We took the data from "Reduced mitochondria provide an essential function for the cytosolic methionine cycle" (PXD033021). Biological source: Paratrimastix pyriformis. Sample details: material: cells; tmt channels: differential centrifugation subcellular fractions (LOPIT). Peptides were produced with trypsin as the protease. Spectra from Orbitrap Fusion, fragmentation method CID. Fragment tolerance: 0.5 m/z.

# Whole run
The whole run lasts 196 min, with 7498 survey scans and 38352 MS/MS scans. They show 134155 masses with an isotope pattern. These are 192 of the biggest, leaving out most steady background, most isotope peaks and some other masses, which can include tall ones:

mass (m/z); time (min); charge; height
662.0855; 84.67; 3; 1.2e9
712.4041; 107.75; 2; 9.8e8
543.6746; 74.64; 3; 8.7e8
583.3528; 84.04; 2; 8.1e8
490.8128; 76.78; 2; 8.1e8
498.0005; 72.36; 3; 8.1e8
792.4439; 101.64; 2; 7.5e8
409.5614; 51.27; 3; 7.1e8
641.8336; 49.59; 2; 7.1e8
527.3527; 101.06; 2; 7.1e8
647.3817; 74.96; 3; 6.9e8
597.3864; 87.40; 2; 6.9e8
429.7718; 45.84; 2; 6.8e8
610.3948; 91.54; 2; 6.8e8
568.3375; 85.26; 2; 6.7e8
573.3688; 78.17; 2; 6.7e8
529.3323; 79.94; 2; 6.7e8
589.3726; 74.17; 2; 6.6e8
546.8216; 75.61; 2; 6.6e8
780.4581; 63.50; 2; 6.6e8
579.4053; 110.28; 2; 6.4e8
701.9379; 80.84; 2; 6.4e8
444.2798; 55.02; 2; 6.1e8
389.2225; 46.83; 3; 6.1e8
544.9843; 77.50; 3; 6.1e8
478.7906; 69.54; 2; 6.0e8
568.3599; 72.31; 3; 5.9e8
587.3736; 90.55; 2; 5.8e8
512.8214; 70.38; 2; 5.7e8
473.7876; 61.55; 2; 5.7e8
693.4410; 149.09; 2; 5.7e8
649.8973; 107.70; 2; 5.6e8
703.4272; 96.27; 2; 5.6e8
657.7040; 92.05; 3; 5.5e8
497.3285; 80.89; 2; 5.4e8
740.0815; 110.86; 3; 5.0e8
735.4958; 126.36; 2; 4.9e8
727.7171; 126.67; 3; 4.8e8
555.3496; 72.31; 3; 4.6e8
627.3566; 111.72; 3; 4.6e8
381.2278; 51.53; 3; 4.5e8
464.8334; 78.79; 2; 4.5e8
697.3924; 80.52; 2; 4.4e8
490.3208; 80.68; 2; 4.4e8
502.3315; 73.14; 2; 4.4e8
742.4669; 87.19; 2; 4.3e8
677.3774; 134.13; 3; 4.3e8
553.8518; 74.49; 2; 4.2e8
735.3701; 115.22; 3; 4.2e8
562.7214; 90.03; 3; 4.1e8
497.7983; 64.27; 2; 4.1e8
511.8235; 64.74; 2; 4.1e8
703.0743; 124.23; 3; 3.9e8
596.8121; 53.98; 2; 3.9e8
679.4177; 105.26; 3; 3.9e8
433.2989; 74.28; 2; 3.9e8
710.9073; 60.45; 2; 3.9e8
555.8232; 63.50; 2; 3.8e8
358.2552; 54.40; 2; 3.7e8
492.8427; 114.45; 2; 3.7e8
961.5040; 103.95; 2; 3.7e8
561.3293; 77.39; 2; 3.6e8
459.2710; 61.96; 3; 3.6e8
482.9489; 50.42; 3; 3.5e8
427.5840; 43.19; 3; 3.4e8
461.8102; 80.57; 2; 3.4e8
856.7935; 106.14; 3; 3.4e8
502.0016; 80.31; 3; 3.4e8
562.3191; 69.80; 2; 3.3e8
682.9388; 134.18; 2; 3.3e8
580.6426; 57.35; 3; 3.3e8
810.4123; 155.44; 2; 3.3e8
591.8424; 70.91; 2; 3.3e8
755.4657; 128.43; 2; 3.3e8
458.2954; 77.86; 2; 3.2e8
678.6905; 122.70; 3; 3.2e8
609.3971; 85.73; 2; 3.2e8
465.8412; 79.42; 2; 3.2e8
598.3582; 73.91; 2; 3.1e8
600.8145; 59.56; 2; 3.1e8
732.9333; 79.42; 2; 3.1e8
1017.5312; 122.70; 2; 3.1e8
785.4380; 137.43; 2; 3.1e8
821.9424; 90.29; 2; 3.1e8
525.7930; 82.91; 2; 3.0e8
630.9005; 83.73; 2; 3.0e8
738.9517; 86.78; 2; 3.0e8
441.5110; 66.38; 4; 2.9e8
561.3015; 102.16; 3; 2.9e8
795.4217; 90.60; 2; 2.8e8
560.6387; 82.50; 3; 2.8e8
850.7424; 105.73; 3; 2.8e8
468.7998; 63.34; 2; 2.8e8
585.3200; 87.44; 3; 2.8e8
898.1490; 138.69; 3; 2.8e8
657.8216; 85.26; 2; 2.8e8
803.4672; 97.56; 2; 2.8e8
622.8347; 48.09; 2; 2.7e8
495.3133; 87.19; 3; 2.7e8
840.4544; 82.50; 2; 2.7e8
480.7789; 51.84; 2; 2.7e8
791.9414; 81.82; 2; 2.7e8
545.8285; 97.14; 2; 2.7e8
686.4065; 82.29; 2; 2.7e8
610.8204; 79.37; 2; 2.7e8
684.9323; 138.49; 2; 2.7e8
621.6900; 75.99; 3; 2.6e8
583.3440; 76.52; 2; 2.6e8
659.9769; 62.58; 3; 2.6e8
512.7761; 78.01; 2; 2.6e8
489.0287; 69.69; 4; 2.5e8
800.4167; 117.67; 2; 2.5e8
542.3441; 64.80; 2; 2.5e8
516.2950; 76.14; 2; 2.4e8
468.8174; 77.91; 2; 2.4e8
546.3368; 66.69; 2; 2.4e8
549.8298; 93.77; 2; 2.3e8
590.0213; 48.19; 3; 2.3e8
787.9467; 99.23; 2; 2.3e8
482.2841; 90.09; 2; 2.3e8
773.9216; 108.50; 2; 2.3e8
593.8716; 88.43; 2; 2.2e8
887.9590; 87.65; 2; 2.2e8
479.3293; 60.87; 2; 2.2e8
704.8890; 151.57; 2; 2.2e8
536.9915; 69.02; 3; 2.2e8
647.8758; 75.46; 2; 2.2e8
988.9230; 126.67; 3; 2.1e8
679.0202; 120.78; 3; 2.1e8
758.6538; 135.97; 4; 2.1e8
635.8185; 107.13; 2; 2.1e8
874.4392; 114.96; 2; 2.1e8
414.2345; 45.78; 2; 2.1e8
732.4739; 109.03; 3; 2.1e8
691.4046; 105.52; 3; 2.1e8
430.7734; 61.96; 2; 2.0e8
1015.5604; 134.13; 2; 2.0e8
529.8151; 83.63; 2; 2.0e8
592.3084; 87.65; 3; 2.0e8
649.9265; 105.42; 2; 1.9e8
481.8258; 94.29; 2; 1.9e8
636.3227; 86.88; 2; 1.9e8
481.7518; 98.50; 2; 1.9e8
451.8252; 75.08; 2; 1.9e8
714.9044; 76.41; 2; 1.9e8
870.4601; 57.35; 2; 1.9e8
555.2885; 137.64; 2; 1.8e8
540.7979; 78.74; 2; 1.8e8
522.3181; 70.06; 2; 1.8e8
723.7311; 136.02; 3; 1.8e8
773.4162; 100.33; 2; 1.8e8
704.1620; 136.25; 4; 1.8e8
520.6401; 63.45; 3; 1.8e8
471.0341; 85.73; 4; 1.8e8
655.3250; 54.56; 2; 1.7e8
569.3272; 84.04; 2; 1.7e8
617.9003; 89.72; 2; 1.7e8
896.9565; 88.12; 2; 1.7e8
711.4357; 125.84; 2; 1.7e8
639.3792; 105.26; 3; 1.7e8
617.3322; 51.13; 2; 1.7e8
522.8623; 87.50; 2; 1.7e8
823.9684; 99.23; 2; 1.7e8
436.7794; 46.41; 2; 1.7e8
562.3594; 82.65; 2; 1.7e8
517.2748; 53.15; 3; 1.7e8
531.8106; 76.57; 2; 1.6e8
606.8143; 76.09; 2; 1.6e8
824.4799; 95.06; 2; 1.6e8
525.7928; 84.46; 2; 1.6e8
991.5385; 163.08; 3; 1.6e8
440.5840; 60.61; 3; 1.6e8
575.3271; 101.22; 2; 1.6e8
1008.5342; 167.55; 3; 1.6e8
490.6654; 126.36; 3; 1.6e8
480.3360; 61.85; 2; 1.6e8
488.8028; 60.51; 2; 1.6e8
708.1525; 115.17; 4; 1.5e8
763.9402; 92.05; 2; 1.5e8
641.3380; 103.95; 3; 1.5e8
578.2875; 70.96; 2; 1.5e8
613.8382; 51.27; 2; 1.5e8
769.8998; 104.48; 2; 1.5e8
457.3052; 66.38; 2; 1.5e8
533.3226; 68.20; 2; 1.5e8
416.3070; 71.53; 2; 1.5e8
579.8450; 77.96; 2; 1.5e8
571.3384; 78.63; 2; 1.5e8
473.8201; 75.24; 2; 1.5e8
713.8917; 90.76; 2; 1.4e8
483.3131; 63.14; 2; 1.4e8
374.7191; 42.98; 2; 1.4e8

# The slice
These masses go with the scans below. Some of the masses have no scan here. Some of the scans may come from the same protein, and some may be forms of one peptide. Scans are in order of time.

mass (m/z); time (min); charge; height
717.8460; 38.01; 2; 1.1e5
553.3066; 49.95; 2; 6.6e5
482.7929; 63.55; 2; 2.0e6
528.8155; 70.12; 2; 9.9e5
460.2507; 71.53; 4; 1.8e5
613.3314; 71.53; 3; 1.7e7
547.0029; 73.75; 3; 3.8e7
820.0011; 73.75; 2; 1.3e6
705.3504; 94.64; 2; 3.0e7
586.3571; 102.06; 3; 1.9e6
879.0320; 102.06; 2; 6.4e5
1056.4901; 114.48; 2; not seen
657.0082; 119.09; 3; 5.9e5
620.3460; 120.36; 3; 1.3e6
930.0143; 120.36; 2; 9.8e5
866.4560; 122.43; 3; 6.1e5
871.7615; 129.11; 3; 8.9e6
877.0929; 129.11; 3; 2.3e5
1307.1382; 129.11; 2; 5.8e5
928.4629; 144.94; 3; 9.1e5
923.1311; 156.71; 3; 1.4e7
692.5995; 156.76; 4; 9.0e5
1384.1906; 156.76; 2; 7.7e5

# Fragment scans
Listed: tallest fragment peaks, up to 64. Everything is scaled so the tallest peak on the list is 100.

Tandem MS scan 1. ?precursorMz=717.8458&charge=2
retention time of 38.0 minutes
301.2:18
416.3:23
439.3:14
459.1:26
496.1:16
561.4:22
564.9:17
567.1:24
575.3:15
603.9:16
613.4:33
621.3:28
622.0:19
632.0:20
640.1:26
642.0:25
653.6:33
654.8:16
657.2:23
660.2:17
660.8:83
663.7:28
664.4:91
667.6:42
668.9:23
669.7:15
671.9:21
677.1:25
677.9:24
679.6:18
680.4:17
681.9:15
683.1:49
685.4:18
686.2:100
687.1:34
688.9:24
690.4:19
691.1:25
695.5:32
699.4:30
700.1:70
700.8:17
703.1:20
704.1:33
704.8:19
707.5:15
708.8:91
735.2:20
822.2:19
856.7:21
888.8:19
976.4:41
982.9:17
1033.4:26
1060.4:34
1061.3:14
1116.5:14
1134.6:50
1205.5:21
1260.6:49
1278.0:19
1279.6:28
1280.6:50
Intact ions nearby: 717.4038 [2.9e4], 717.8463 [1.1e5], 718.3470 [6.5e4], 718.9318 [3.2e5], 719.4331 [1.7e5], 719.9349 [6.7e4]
Interpretation: (+229.16)-ATGPGSC(+57.02)AEAER
ID confidence: firm, 99%
Alternatives: -
Source protein: RNA helicase nonsense mRNA reducing factor (PAPYR_1213, A0ABQ8UUL1)
Assignments:
| m/z | ion |
|---|---|
| 575.3 | y5 |
| 735.2 | y6 |
| 822.2 | y7 |
| 976.4 | y9 |
| 1033.4 | y10 |
| 1134.6 | y11 |
| 301.2 | b1 |
| 459.1 | b3 |
| 613.4 | b5 |
| 1060.4 | b9 |
| 1260.6 | b11 |
| 1116.5 | y11-H2O |
| 708.8 | precursor-H2O^2 |
| 1061.3 | b9 iso1 |

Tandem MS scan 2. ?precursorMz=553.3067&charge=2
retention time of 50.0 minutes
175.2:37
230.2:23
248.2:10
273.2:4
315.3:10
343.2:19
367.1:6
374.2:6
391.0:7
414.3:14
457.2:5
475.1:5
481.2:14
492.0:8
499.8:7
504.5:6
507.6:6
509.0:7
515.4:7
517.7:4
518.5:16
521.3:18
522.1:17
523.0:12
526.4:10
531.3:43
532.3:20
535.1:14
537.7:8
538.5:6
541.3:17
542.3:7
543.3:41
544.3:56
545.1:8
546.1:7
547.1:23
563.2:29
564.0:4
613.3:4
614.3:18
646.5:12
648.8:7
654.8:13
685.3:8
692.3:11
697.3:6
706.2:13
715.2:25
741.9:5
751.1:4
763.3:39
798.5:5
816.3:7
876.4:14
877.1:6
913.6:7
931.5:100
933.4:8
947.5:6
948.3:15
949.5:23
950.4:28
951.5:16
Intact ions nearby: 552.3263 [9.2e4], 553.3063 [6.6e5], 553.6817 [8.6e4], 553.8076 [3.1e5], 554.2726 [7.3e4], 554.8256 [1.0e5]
Interpretation: (+229.16)-LAEATTDR
ID confidence: firm, 99%
Alternatives: -
Source protein: Uncharacterized protein (PAPYR_1752, A0ABQ8UR89)
Assignments:
| m/z | ion |
|---|---|
| 175.2 | y1 |
| 563.2 | y5 |
| 692.3 | y6 |
| 763.3 | y7 |
| 343.2 | b1 |
| 414.3 | b2 |
| 543.3 | b3 |
| 614.3 | b4 |
| 931.5 | b7 |
| 374.2 | y3-NH3 |
| 798.5 | b6-H2O |
| 913.6 | b7-H2O |
| 315.3 | a1 |
| 515.4 | a3 |
| 544.3 | precursor-H2O^2 |

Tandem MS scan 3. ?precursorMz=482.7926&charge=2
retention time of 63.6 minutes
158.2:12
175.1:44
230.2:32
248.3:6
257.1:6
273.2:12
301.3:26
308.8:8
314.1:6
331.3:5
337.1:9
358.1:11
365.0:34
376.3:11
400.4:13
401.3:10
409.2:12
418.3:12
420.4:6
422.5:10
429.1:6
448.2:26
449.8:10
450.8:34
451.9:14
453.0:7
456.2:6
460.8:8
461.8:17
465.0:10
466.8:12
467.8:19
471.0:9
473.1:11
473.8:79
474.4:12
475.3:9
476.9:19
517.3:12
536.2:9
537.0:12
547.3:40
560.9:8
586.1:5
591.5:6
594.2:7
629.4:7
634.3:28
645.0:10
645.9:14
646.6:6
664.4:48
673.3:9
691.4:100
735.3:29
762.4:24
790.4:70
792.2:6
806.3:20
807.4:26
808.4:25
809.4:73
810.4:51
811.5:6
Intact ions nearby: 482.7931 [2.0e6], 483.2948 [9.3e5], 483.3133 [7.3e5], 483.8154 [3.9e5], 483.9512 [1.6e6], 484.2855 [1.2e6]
Interpretation: (+229.16)-AFVSGVR
ID confidence: good, 95%
Alternatives: -
Source protein: Uncharacterized protein (PAPYR_3669, A0ABQ8UM69)
Assignments:
| m/z | ion |
|---|---|
| 175.1 | y1 |
| 331.3 | y3 |
| 418.3 | y4 |
| 517.3 | y5 |
| 664.4 | y6 |
| 301.3 | b1 |
| 448.2 | b2 |
| 547.3 | b3 |
| 634.3 | b4 |
| 691.4 | b5 |
| 790.4 | b6 |
| 257.1 | y2-NH3 |
| 314.1 | y3-NH3 |
| 673.3 | b5-H2O |
| 273.2 | a1 |
| 762.4 | a6 |
| 473.8 | precursor-H2O^2 |

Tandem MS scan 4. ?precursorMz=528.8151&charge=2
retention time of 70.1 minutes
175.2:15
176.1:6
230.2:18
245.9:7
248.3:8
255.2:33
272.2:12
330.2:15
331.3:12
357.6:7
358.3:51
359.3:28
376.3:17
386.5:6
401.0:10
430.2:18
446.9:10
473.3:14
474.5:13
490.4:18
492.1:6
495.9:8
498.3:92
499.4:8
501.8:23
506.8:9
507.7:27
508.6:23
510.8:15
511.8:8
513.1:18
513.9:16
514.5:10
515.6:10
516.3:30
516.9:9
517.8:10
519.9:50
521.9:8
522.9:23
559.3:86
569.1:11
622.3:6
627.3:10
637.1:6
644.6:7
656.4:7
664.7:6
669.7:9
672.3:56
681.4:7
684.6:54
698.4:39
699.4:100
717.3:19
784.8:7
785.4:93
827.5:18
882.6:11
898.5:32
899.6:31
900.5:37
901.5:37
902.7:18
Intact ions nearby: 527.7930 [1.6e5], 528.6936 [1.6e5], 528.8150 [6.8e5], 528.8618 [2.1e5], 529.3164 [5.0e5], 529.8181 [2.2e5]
Interpretation: (+229.16)-EAEILPR
ID confidence: firm, 99%
Alternatives: -
Source protein: UPF0528 protein (PAPYR_4569, A0ABQ8UP72)
Assignments:
| m/z | ion |
|---|---|
| 175.2 | y1 |
| 272.2 | y2 |
| 498.3 | y4 |
| 627.3 | y5 |
| 698.4 | y6 |
| 430.2 | b2 |
| 559.3 | b3 |
| 672.3 | b4 |
| 785.4 | b5 |
| 882.6 | b6 |
| 681.4 | y6-NH3 |
| 519.9 | precursor-H2O^2 |
| 499.4 | y4 iso1 |

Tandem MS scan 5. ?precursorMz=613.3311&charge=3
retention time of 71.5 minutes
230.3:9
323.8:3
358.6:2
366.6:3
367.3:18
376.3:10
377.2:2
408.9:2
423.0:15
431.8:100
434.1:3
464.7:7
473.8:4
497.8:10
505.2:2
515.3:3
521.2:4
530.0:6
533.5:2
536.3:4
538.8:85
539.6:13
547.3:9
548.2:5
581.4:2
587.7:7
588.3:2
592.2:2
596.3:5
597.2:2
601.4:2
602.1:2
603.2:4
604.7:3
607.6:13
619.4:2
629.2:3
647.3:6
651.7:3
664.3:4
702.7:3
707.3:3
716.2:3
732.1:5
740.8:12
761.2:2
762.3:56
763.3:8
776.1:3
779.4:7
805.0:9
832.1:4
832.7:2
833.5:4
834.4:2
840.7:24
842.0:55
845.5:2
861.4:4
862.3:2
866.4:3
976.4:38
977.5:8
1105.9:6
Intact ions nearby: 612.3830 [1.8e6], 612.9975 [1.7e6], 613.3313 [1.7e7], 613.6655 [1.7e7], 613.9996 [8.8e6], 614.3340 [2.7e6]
Interpretation: (+229.16)-GFNVDVDESNRK(+229.16)
ID confidence: firm, 99%
Alternatives: -
Source protein: threonine--tRNA ligase (PAPYR_30, A0ABQ8UUP6)
Assignments:
| m/z | ion |
|---|---|
| 376.3 | y1 |
| 367.3 | y4^2 |
| 538.8 | y7^2 |
| 596.3 | y8^2 |
| 434.1 | b2 |
| 647.3 | b4 |
| 762.3 | b5 |
| 861.4 | b6 |
| 976.4 | b7 |
| 732.1 | b11^2 |
| 845.5 | y5-NH3 |
| 607.6 | precursor-H2O^3 |
| 377.2 | y1 iso1 |
| 763.3 | b5 iso1 |
| 862.3 | b6 iso1 |

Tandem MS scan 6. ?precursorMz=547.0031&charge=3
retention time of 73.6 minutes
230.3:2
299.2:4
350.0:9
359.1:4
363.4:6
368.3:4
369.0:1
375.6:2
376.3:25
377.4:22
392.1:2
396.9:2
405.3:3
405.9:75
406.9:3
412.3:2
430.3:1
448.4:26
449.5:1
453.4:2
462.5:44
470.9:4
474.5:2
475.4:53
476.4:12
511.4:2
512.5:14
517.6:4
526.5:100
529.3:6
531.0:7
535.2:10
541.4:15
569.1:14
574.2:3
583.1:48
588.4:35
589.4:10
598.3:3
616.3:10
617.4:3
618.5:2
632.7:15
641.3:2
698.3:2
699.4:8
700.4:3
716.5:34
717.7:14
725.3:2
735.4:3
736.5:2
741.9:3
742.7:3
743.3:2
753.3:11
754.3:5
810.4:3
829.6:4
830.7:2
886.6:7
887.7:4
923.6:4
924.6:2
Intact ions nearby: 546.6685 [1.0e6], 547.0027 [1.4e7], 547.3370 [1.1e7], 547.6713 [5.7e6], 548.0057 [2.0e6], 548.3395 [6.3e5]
Interpretation: (+229.16)-EAVSHGIQIVK(+229.16)
ID confidence: firm, 99%
Alternatives: -
Source protein: ornithine decarboxylase (PAPYR_3716, A0ABQ8UPN6)
Assignments:
| m/z | ion |
|---|---|
| 376.3 | y1 |
| 475.4 | y2 |
| 588.4 | y3 |
| 716.5 | y4 |
| 829.6 | y5 |
| 886.6 | y6 |
| 512.5 | y7^2 |
| 529.3 | b3 |
| 616.3 | b4 |
| 753.3 | b5 |
| 810.4 | b6 |
| 405.9 | b6^2 |
| 923.6 | b7 |
| 462.5 | b7^2 |
| 526.5 | b8^2 |
| 583.1 | b9^2 |
| 598.3 | b4-H2O |
| 632.7 | b10^2 or y10-NH3^2 |
| 541.4 | precursor-H2O^3 |
| 476.4 | y2 iso1 |
| 589.4 | y3 iso1 |
| 617.4 | b4 iso1 |
| 717.7 | y4 iso1 |
| 754.3 | b5 iso1 |
| 830.7 | y5 iso1 |
| 887.7 | y6 iso1 |
| 924.6 | b7 iso1 |

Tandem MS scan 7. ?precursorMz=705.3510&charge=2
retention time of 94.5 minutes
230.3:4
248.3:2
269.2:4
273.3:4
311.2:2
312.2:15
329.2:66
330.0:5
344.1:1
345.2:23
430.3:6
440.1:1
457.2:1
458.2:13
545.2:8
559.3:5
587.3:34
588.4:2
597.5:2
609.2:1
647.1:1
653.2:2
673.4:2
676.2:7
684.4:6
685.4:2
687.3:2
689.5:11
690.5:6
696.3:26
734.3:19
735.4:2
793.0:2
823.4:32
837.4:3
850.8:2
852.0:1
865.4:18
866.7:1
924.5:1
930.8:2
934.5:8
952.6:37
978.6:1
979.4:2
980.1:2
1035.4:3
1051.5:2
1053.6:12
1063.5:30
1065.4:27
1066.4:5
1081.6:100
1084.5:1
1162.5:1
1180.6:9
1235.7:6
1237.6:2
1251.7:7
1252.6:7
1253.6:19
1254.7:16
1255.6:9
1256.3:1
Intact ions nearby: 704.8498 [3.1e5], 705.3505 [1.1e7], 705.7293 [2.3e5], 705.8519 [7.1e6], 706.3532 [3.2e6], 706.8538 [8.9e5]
Interpretation: (+229.16)-DIEFMSEPGR
ID confidence: firm, 99%
Alternatives: -
Source protein: ornithine decarboxylase (PAPYR_3716, A0ABQ8UPN6)
Assignments:
| m/z | ion |
|---|---|
| 329.2 | y3 |
| 545.2 | y5 |
| 273.3 | y5^2 |
| 676.2 | y6 |
| 823.4 | y7 |
| 1065.4 | y9 |
| 345.2 | b1 |
| 587.3 | b3 |
| 734.3 | b4 |
| 865.4 | b5 |
| 1081.6 | b7 |
| 1235.7 | b9 |
| 312.2 | y3-NH3 |
| 934.5 | b6-H2O |
| 1063.5 | b7-H2O |
| 430.3 | a2 |
| 559.3 | a3 |
| 837.4 | a5 |
| 458.2 | y4 or b2 |
| 952.6 | y8 or b6 |
| 696.3 | precursor-H2O^2 |
| 588.4 | b3 iso1 |
| 735.4 | b4 iso1 |
| 1066.4 | y9 iso1 |

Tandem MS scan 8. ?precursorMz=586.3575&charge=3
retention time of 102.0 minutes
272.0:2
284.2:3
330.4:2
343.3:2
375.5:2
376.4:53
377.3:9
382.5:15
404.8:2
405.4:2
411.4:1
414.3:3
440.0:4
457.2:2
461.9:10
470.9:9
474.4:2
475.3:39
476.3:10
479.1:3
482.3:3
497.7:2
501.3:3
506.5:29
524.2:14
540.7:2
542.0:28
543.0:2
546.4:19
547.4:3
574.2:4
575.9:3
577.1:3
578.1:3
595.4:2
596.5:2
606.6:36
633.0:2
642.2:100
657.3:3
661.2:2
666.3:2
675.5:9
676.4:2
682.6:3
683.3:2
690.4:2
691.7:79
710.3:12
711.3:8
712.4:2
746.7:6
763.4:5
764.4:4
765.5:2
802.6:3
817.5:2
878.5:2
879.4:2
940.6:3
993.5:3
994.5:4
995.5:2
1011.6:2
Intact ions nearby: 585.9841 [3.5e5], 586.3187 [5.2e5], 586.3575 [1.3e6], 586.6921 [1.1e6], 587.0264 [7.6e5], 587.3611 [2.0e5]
Interpretation: (+229.16)-SIAPQTIAAEAVK(+229.16)
ID confidence: firm, 99%
Alternatives: -
Source protein: ornithine decarboxylase (PAPYR_3716, A0ABQ8UPN6)
Assignments:
| m/z | ion |
|---|---|
| 376.4 | y1 |
| 475.3 | y2 |
| 546.4 | y3 |
| 675.5 | y4 |
| 817.5 | y6 |
| 501.3 | b3 |
| 414.3 | b6^2 |
| 940.6 | b7 |
| 470.9 | b7^2 |
| 1011.6 | b8 |
| 506.5 | b8^2 |
| 542.0 | b9^2 |
| 606.6 | b10^2 |
| 642.2 | b11^2 |
| 691.7 | b12^2 |
| 461.9 | b7-H2O^2 |
| 377.3 | y1 iso1 |
| 476.3 | y2 iso1 |
| 547.4 | y3 iso1 |
| 676.4 | y4 iso1 |

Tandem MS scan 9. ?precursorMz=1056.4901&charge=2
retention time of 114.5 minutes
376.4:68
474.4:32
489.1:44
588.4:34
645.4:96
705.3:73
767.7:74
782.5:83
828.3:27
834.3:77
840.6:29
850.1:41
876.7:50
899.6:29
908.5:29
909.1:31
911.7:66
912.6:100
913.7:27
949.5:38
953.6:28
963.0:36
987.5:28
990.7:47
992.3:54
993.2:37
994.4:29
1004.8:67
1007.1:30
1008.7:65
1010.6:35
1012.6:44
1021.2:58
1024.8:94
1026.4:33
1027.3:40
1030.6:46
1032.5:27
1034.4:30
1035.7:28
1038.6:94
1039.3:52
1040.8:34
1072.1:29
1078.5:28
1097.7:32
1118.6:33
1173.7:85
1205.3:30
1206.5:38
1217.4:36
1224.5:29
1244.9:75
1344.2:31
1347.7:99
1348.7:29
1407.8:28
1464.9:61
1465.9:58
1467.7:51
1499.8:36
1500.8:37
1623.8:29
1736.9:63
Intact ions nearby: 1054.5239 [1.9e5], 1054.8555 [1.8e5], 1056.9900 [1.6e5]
Interpretation: (+42.01)-MDAGC(+57.02)AGYAFDEHGVLK(+229.16)
ID confidence: firm, 99%
Alternatives: -
Source protein: UPF0528 protein (PAPYR_4569, A0ABQ8UP72)
Assignments:
| m/z | ion |
|---|---|
| 376.4 | y1 |
| 588.4 | y3 |
| 645.4 | y4 |
| 782.5 | y5 |
| 911.7 | y6 |
| 1026.4 | y7 |
| 1173.7 | y8 |
| 1244.9 | y9 |
| 1407.8 | y10 |
| 1464.9 | y11 |
| 912.6 | y15^2 |
| 705.3 | b7 |
| 1467.7 | b13 |
| 1623.8 | b15 |
| 1736.9 | b16 |
| 1465.9 | y11 iso1 |

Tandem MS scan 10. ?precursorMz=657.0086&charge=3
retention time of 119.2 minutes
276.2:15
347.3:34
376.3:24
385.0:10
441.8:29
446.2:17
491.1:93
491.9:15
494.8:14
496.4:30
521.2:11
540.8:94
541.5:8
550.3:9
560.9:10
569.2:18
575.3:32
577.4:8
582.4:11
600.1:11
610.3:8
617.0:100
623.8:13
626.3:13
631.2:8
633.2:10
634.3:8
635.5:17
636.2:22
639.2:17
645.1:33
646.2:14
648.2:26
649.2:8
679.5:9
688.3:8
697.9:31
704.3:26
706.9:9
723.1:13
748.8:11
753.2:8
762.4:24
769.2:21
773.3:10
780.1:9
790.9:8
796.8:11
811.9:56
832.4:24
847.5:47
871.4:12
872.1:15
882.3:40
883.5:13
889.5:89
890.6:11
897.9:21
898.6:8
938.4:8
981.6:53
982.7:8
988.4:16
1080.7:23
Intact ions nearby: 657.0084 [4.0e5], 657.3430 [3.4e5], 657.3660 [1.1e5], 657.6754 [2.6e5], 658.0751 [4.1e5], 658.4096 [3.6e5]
Interpretation: (+229.16)-YNMMLVVGQEEVATR
ID confidence: firm, 99%
Alternatives: -
Source protein: threonine--tRNA ligase (PAPYR_30, A0ABQ8UUP6)
Assignments:
| m/z | ion |
|---|---|
| 276.2 | y2 |
| 347.3 | y3 |
| 446.2 | y4 |
| 575.3 | y5 |
| 704.3 | y6 |
| 832.4 | y7 |
| 889.5 | y8 |
| 988.4 | y9 |
| 494.8 | y9^2 |
| 769.2 | b4 |
| 882.3 | b5 |
| 981.6 | b6 |
| 1080.7 | b7 |
| 540.8 | b7^2 |
| 569.2 | b8^2 |
| 633.2 | b9^2 |
| 697.9 | b10^2 |
| 762.4 | b11^2 |
| 811.9 | b12^2 |
| 847.5 | b13^2 |
| 897.9 | b14^2 |
| 753.2 | b11-H2O^2 |
| 610.3 | a3 |
| 883.5 | b5 iso1 |
| 890.6 | y8 iso1 |
| 982.7 | b6 iso1 |

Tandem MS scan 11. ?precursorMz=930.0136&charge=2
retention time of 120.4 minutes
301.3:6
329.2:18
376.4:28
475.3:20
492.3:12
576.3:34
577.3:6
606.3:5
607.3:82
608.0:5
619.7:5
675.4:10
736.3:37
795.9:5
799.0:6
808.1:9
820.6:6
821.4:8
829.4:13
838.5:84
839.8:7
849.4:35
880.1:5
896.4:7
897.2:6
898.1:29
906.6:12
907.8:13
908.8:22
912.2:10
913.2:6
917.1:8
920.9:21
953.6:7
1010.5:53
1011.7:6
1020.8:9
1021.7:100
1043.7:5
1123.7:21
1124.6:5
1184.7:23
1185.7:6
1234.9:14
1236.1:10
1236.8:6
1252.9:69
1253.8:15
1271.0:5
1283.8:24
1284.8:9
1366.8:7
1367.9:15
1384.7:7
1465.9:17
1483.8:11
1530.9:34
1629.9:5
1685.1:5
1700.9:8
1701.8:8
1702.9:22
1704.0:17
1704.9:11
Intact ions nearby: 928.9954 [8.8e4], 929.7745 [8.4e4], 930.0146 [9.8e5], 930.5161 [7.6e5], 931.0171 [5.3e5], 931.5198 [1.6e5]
Interpretation: (+229.16)-VYDEIGDYVTVK(+229.16)
ID confidence: firm, 99%
Alternatives: -
Source protein: UPF0528 protein (PAPYR_4569, A0ABQ8UP72)
Assignments:
| m/z | ion |
|---|---|
| 376.4 | y1 |
| 475.3 | y2 |
| 576.3 | y3 |
| 675.4 | y4 |
| 838.5 | y5 |
| 953.6 | y6 |
| 1010.5 | y7 |
| 1123.7 | y8 |
| 1252.9 | y9 |
| 1367.9 | y10 |
| 1530.9 | y11 |
| 329.2 | b1 |
| 492.3 | b2 |
| 607.3 | b3 |
| 736.3 | b4 |
| 849.4 | b5 |
| 906.6 | b6 |
| 1021.7 | b7 |
| 1184.7 | b8 |
| 1283.8 | b9 |
| 1384.7 | b10 |
| 1483.8 | b11 |
| 820.6 | y5-H2O |
| 1234.9 | y9-H2O |
| 1366.8 | b10-H2O |
| 1465.9 | b11-H2O |
| 301.3 | a1 |
| 821.4 | a5 or y5-NH3 |
| 920.9 | precursor-H2O^2 |
| 577.3 | y3 iso1 |
| 1011.7 | y7 iso1 |
| 1124.6 | y8 iso1 |
| 1185.7 | b8 iso1 |
| 1253.8 | y9 iso1 |
| 1284.8 | b9 iso1 |

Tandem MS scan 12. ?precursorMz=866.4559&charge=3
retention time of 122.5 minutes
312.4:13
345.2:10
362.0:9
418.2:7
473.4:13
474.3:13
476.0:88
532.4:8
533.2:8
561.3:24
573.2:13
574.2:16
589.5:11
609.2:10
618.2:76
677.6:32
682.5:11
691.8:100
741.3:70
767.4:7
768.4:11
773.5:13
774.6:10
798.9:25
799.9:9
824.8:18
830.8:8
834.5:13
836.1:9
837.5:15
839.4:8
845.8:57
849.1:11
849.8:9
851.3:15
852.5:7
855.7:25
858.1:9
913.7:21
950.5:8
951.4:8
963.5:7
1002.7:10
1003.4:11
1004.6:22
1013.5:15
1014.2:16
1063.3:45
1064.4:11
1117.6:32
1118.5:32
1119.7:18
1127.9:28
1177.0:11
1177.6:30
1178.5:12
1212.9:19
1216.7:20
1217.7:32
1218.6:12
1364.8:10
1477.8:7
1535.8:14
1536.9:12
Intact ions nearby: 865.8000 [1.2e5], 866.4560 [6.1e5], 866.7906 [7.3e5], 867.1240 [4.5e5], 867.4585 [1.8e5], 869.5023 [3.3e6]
Interpretation: (+229.16)-AHANVLDIGGGFVDNDSIVEVAR
ID confidence: firm, 99%
Alternatives: -
Source protein: ornithine decarboxylase (PAPYR_3716, A0ABQ8UPN6)
Assignments:
| m/z | ion |
|---|---|
| 345.2 | y3 |
| 573.2 | y5 |
| 773.5 | y7 |
| 1002.7 | y9 |
| 1117.6 | y10 |
| 1216.7 | y11 |
| 1477.8 | y14 |
| 824.8 | y16^2 |
| 312.4 | b4^2 |
| 362.0 | b5^2 |
| 418.2 | b6^2 |
| 950.5 | b7 |
| 476.0 | b7^2 |
| 532.4 | b8^2 |
| 1177.6 | b10 |
| 589.5 | b10^2 |
| 618.2 | b11^2 |
| 691.8 | b12^2 |
| 741.3 | b13^2 |
| 798.9 | b14^2 |
| 855.7 | b15^2 |
| 1013.5 | b18^2 |
| 1177.0 | b21^2 |
| 682.5 | y12^2 or b12-H2O^2 |
| 1118.5 | b20-H2O^2 or b20-NH3^2 |
| 1178.5 | b10 iso1 |

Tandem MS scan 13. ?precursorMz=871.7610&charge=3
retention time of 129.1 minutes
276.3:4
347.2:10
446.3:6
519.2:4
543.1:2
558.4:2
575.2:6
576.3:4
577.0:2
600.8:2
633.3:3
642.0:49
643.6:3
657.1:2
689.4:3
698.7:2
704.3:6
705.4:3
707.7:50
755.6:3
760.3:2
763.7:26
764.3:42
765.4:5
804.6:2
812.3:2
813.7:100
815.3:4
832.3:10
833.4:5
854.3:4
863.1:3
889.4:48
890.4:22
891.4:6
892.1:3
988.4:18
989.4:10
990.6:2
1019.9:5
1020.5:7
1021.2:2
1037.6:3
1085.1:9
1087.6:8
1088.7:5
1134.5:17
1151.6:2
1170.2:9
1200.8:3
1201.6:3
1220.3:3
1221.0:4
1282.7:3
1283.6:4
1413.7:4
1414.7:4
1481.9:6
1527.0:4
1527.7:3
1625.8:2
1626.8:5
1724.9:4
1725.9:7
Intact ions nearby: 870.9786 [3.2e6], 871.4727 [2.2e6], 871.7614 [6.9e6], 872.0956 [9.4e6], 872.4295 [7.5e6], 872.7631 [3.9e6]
Relative to scan 10, this peptide measures about 644.26 Da heavier. Shared peaks include that scan's y2, y3, y4, y5, y6, y7, y8 and y9. Shifted by that mass, divided by the ion's charge: that scan's b4 to 1413.7 (b10 here), b6 to 1625.8 (b12 here), b7 to 1724.9 (b13 here), b7^2 to 863.1 (b13^2 here), b14^2 to 1220.3 (b20^2 here).
Interpretation: (+229.16)-EAQMANYNMMLVVGQEEVATR
ID confidence: firm, 99%
Alternatives: -
Source protein: threonine--tRNA ligase (PAPYR_30, A0ABQ8UUP6)
Assignments:
| m/z | ion |
|---|---|
| 276.3 | y2 |
| 347.2 | y3 |
| 446.3 | y4 |
| 575.2 | y5 |
| 704.3 | y6 |
| 832.3 | y7 |
| 889.4 | y8 |
| 988.4 | y9 |
| 1087.6 | y10 |
| 1200.8 | y11 |
| 600.8 | y11^2 |
| 558.4 | b3 |
| 689.4 | b4 |
| 760.3 | b5 |
| 1037.6 | b7 |
| 1151.6 | b8 |
| 642.0 | b9^2 |
| 1413.7 | b10 |
| 707.7 | b10^2 |
| 764.3 | b11^2 |
| 1625.8 | b12 |
| 813.7 | b12^2 |
| 1724.9 | b13 |
| 863.1 | b13^2 |
| 1220.3 | b20^2 |
| 815.3 | y7-NH3 |
| 1134.5 | b8-NH3 or b18^2 |
| 705.4 | y6 iso1 |
| 833.4 | y7 iso1 |
| 890.4 | y8 iso1 |
| 989.4 | y9 iso1 |
| 1088.7 | y10 iso1 |
| 1201.6 | y11 iso1 |
| 1414.7 | b10 iso1 |

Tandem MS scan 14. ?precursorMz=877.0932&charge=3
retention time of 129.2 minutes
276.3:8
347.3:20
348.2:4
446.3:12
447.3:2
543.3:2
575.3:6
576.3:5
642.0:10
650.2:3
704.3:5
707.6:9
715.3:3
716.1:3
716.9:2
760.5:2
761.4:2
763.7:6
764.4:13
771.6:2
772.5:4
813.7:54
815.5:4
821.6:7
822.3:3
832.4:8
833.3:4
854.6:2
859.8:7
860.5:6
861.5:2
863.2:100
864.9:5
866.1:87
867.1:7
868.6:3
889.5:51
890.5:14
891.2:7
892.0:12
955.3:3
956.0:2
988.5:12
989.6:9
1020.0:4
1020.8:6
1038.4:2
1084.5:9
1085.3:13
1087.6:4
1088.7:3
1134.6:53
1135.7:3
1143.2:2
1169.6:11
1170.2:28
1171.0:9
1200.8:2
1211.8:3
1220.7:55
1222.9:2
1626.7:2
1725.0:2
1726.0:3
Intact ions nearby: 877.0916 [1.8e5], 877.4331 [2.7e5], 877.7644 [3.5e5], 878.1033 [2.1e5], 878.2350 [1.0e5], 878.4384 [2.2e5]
Compared with scan 13, this peptide measures about 16.00 Da heavier. Shared peaks include scan 13's y4, y5, y6, y7, y8, y9, y10 and y11. Moved by the same mass, divided by the ion's charge: that scan's b10^2 to 715.3, b12^2 to 821.6.
Interpretation: (+229.16)-EAQMANYNMM(+15.99)LVVGQEEVATR
ID confidence: tentative, 60%
Alternatives: (+229.16)-EAQMANYNM(+15.99)MLVVGQEEVATR, speculative, 20%; (+229.16)-EAQM(+15.99)ANYNMMLVVGQEEVATR, speculative, 15%
Localization is not certain.
Source protein: threonine--tRNA ligase (PAPYR_30, A0ABQ8UUP6)
Assignments under the best match:
| m/z | ion |
|---|---|
| 276.3 | y2 |
| 347.3 | y3 |
| 446.3 | y4 |
| 575.3 | y5 |
| 704.3 | y6 |
| 832.4 | y7 |
| 889.5 | y8 |
| 988.5 | y9 |
| 1087.6 | y10 |
| 1200.8 | y11 |
| 760.5 | b5 |
| 642.0 | b9^2 |
| 715.3 | b10^2 |
| 821.6 | b12^2 |
| 815.5 | y7-NH3 |
| 1134.6 | b8-NH3 |
| 447.3 | y4 iso1 |
| 833.3 | y7 iso1 |
| 890.5 | y8 iso1 |
| 989.6 | y9 iso1 |
| 1088.7 | y10 iso1 |
| 1135.7 | b8-NH3 iso1 |

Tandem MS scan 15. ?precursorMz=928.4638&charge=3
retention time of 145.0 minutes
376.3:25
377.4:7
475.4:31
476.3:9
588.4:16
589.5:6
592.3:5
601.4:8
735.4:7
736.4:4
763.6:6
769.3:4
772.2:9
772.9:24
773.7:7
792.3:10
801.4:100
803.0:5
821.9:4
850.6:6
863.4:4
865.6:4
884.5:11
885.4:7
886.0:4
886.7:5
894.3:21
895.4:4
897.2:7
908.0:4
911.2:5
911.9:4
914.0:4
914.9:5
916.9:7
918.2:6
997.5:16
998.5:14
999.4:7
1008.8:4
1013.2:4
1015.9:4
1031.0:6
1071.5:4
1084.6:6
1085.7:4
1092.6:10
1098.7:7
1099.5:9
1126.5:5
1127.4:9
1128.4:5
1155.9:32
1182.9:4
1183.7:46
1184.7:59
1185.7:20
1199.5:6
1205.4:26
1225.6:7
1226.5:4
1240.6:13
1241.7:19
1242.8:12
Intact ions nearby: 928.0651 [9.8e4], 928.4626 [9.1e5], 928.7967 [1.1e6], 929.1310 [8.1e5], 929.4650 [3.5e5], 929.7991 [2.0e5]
Interpretation: (+229.16)-LEEPADLWGPSC(+57.02)DSM(+15.99)DFIVK(+229.16)
ID confidence: firm, 99%
Alternatives: -
Source protein: ornithine decarboxylase (PAPYR_3716, A0ABQ8UPN6)
Assignments:
| m/z | ion |
|---|---|
| 376.3 | y1 |
| 475.4 | y2 |
| 588.4 | y3 |
| 735.4 | y4 |
| 850.6 | y5 |
| 1084.6 | y7 |
| 1199.5 | y8 |
| 772.2 | y11^2 |
| 601.4 | b3 |
| 884.5 | b6 |
| 1183.7 | b8 |
| 1240.6 | b9 |
| 894.3 | y13^2 or b14^2 |
| 997.5 | y6 or b7 |
| 377.4 | y1 iso1 |
| 476.3 | y2 iso1 |
| 589.5 | y3 iso1 |
| 736.4 | y4 iso1 |
| 885.4 | b6 iso1 |
| 1085.7 | y7 iso1 |

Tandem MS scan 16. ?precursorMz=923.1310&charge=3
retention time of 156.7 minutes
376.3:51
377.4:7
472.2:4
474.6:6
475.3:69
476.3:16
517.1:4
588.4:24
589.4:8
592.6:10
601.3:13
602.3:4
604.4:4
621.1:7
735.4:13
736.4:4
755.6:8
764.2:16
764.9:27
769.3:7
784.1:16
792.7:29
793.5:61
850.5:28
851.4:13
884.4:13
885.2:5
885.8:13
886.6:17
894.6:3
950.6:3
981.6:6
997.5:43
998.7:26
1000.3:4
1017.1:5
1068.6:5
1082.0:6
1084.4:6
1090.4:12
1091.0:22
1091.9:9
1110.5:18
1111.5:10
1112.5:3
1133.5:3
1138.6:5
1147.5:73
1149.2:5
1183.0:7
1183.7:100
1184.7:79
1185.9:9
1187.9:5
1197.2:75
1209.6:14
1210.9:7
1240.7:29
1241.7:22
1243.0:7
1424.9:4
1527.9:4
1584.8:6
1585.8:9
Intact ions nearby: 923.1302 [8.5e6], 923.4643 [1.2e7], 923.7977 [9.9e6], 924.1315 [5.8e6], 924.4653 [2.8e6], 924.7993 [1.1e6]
Compared with scan 15, the neutral mass is about 16.00 Da lighter. Shared peaks include that scan's b3, b6, b9, y1, y2, y3 and y4. Shifted by that mass: scan 15's y7 to 1068.6.
Interpretation: (+229.16)-LEEPADLWGPSC(+57.02)DSMDFIVK(+229.16)
ID confidence: firm, 99%
Alternatives: -
Source protein: ornithine decarboxylase (PAPYR_3716, A0ABQ8UPN6)
Assignments:
| m/z | ion |
|---|---|
| 376.3 | y1 |
| 475.3 | y2 |
| 588.4 | y3 |
| 735.4 | y4 |
| 981.6 | y6 |
| 1068.6 | y7 |
| 1527.9 | y11 |
| 764.9 | y11^2 |
| 885.8 | y13^2 |
| 1084.4 | y17^2 |
| 472.2 | b2 |
| 601.3 | b3 |
| 769.3 | b5 |
| 884.4 | b6 |
| 997.5 | b7 |
| 1240.7 | b9 |
| 1424.9 | b11 |
| 1017.1 | b16^2 |
| 1090.4 | b17^2 |
| 950.6 | b15-H2O^2 |
| 592.6 | y8^2 or b8^2 |
| 784.1 | b12-H2O^2 or y12-H2O^2 |
| 792.7 | y12^2 or b12^2 |
| 850.5 | y5 or b13^2 |
| 1183.7 | y8 or b8 |
| 377.4 | y1 iso1 |
| 476.3 | y2 iso1 |
| 589.4 | y3 iso1 |
| 602.3 | b3 iso1 |
| 736.4 | y4 iso1 |
| 998.7 | b7 iso1 |
| 1241.7 | b9 iso1 |

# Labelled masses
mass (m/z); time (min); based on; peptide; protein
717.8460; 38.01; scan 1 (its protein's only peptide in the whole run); (+229.16)-ATGPGSC(+57.02)AEAER; RNA helicase nonsense mRNA reducing factor (A0ABQ8UUL1) (rests on one peptide)
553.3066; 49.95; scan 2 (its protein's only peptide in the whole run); (+229.16)-LAEATTDR; Uncharacterized protein (A0ABQ8UR89) (rests on one peptide)
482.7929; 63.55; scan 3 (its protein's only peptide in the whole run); (+229.16)-AFVSGVR; Uncharacterized protein (A0ABQ8UM69) (rests on one peptide)
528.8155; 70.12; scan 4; (+229.16)-EAEILPR; UPF0528 protein (A0ABQ8UP72)
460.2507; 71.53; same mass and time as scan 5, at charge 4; (+229.16)-GFNVDVDESNRK(+229.16); threonine--tRNA ligase (A0ABQ8UUP6)
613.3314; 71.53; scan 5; (+229.16)-GFNVDVDESNRK(+229.16); threonine--tRNA ligase (A0ABQ8UUP6)
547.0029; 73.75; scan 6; (+229.16)-EAVSHGIQIVK(+229.16); ornithine decarboxylase (A0ABQ8UPN6)
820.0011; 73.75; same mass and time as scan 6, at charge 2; (+229.16)-EAVSHGIQIVK(+229.16); ornithine decarboxylase (A0ABQ8UPN6)
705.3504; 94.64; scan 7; (+229.16)-DIEFMSEPGR; ornithine decarboxylase (A0ABQ8UPN6)
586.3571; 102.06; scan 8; (+229.16)-SIAPQTIAAEAVK(+229.16); ornithine decarboxylase (A0ABQ8UPN6)
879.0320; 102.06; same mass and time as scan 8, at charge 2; (+229.16)-SIAPQTIAAEAVK(+229.16); ornithine decarboxylase (A0ABQ8UPN6)
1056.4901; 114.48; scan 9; (+42.01)-MDAGC(+57.02)AGYAFDEHGVLK(+229.16); UPF0528 protein (A0ABQ8UP72)
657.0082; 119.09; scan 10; (+229.16)-YNMMLVVGQEEVATR; threonine--tRNA ligase (A0ABQ8UUP6)
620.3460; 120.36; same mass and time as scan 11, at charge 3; (+229.16)-VYDEIGDYVTVK(+229.16); UPF0528 protein (A0ABQ8UP72)
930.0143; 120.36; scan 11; (+229.16)-VYDEIGDYVTVK(+229.16); UPF0528 protein (A0ABQ8UP72)
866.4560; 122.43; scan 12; (+229.16)-AHANVLDIGGGFVDNDSIVEVAR; ornithine decarboxylase (A0ABQ8UPN6)
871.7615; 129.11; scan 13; (+229.16)-EAQMANYNMMLVVGQEEVATR; threonine--tRNA ligase (A0ABQ8UUP6)
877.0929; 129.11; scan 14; (+229.16)-EAQMANYNMM(+15.99)LVVGQEEVATR (site uncertain); threonine--tRNA ligase (A0ABQ8UUP6)
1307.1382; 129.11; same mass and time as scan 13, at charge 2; (+229.16)-EAQMANYNMMLVVGQEEVATR; threonine--tRNA ligase (A0ABQ8UUP6)
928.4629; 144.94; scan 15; (+229.16)-LEEPADLWGPSC(+57.02)DSM(+15.99)DFIVK(+229.16); ornithine decarboxylase (A0ABQ8UPN6)
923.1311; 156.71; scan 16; (+229.16)-LEEPADLWGPSC(+57.02)DSMDFIVK(+229.16); ornithine decarboxylase (A0ABQ8UPN6)
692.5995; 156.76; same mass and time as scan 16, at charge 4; (+229.16)-LEEPADLWGPSC(+57.02)DSMDFIVK(+229.16); ornithine decarboxylase (A0ABQ8UPN6)
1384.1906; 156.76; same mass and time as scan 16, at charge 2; (+229.16)-LEEPADLWGPSC(+57.02)DSMDFIVK(+229.16); ornithine decarboxylase (A0ABQ8UPN6)

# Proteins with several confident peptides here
- Scans 4, 9 and 11: 3 peptides of UPF0528 protein (PAPYR_4569, A0ABQ8UP72). These scans cover residues 1-17, 32-43 and 193-199 of its 319 residues.
- Scans 5, 10, 13 and 14: 3 peptides of threonine--tRNA ligase (PAPYR_30, A0ABQ8UUP6). These scans cover residues 644-655 and 662-682 of its 717 residues.
- Scans 6, 7, 8, 12, 15 and 16: 5 peptides of ornithine decarboxylase (PAPYR_3716, A0ABQ8UPN6). These scans cover residues 7-19, 207-217, 225-247, 259-268 and 327-346 of its 400 residues.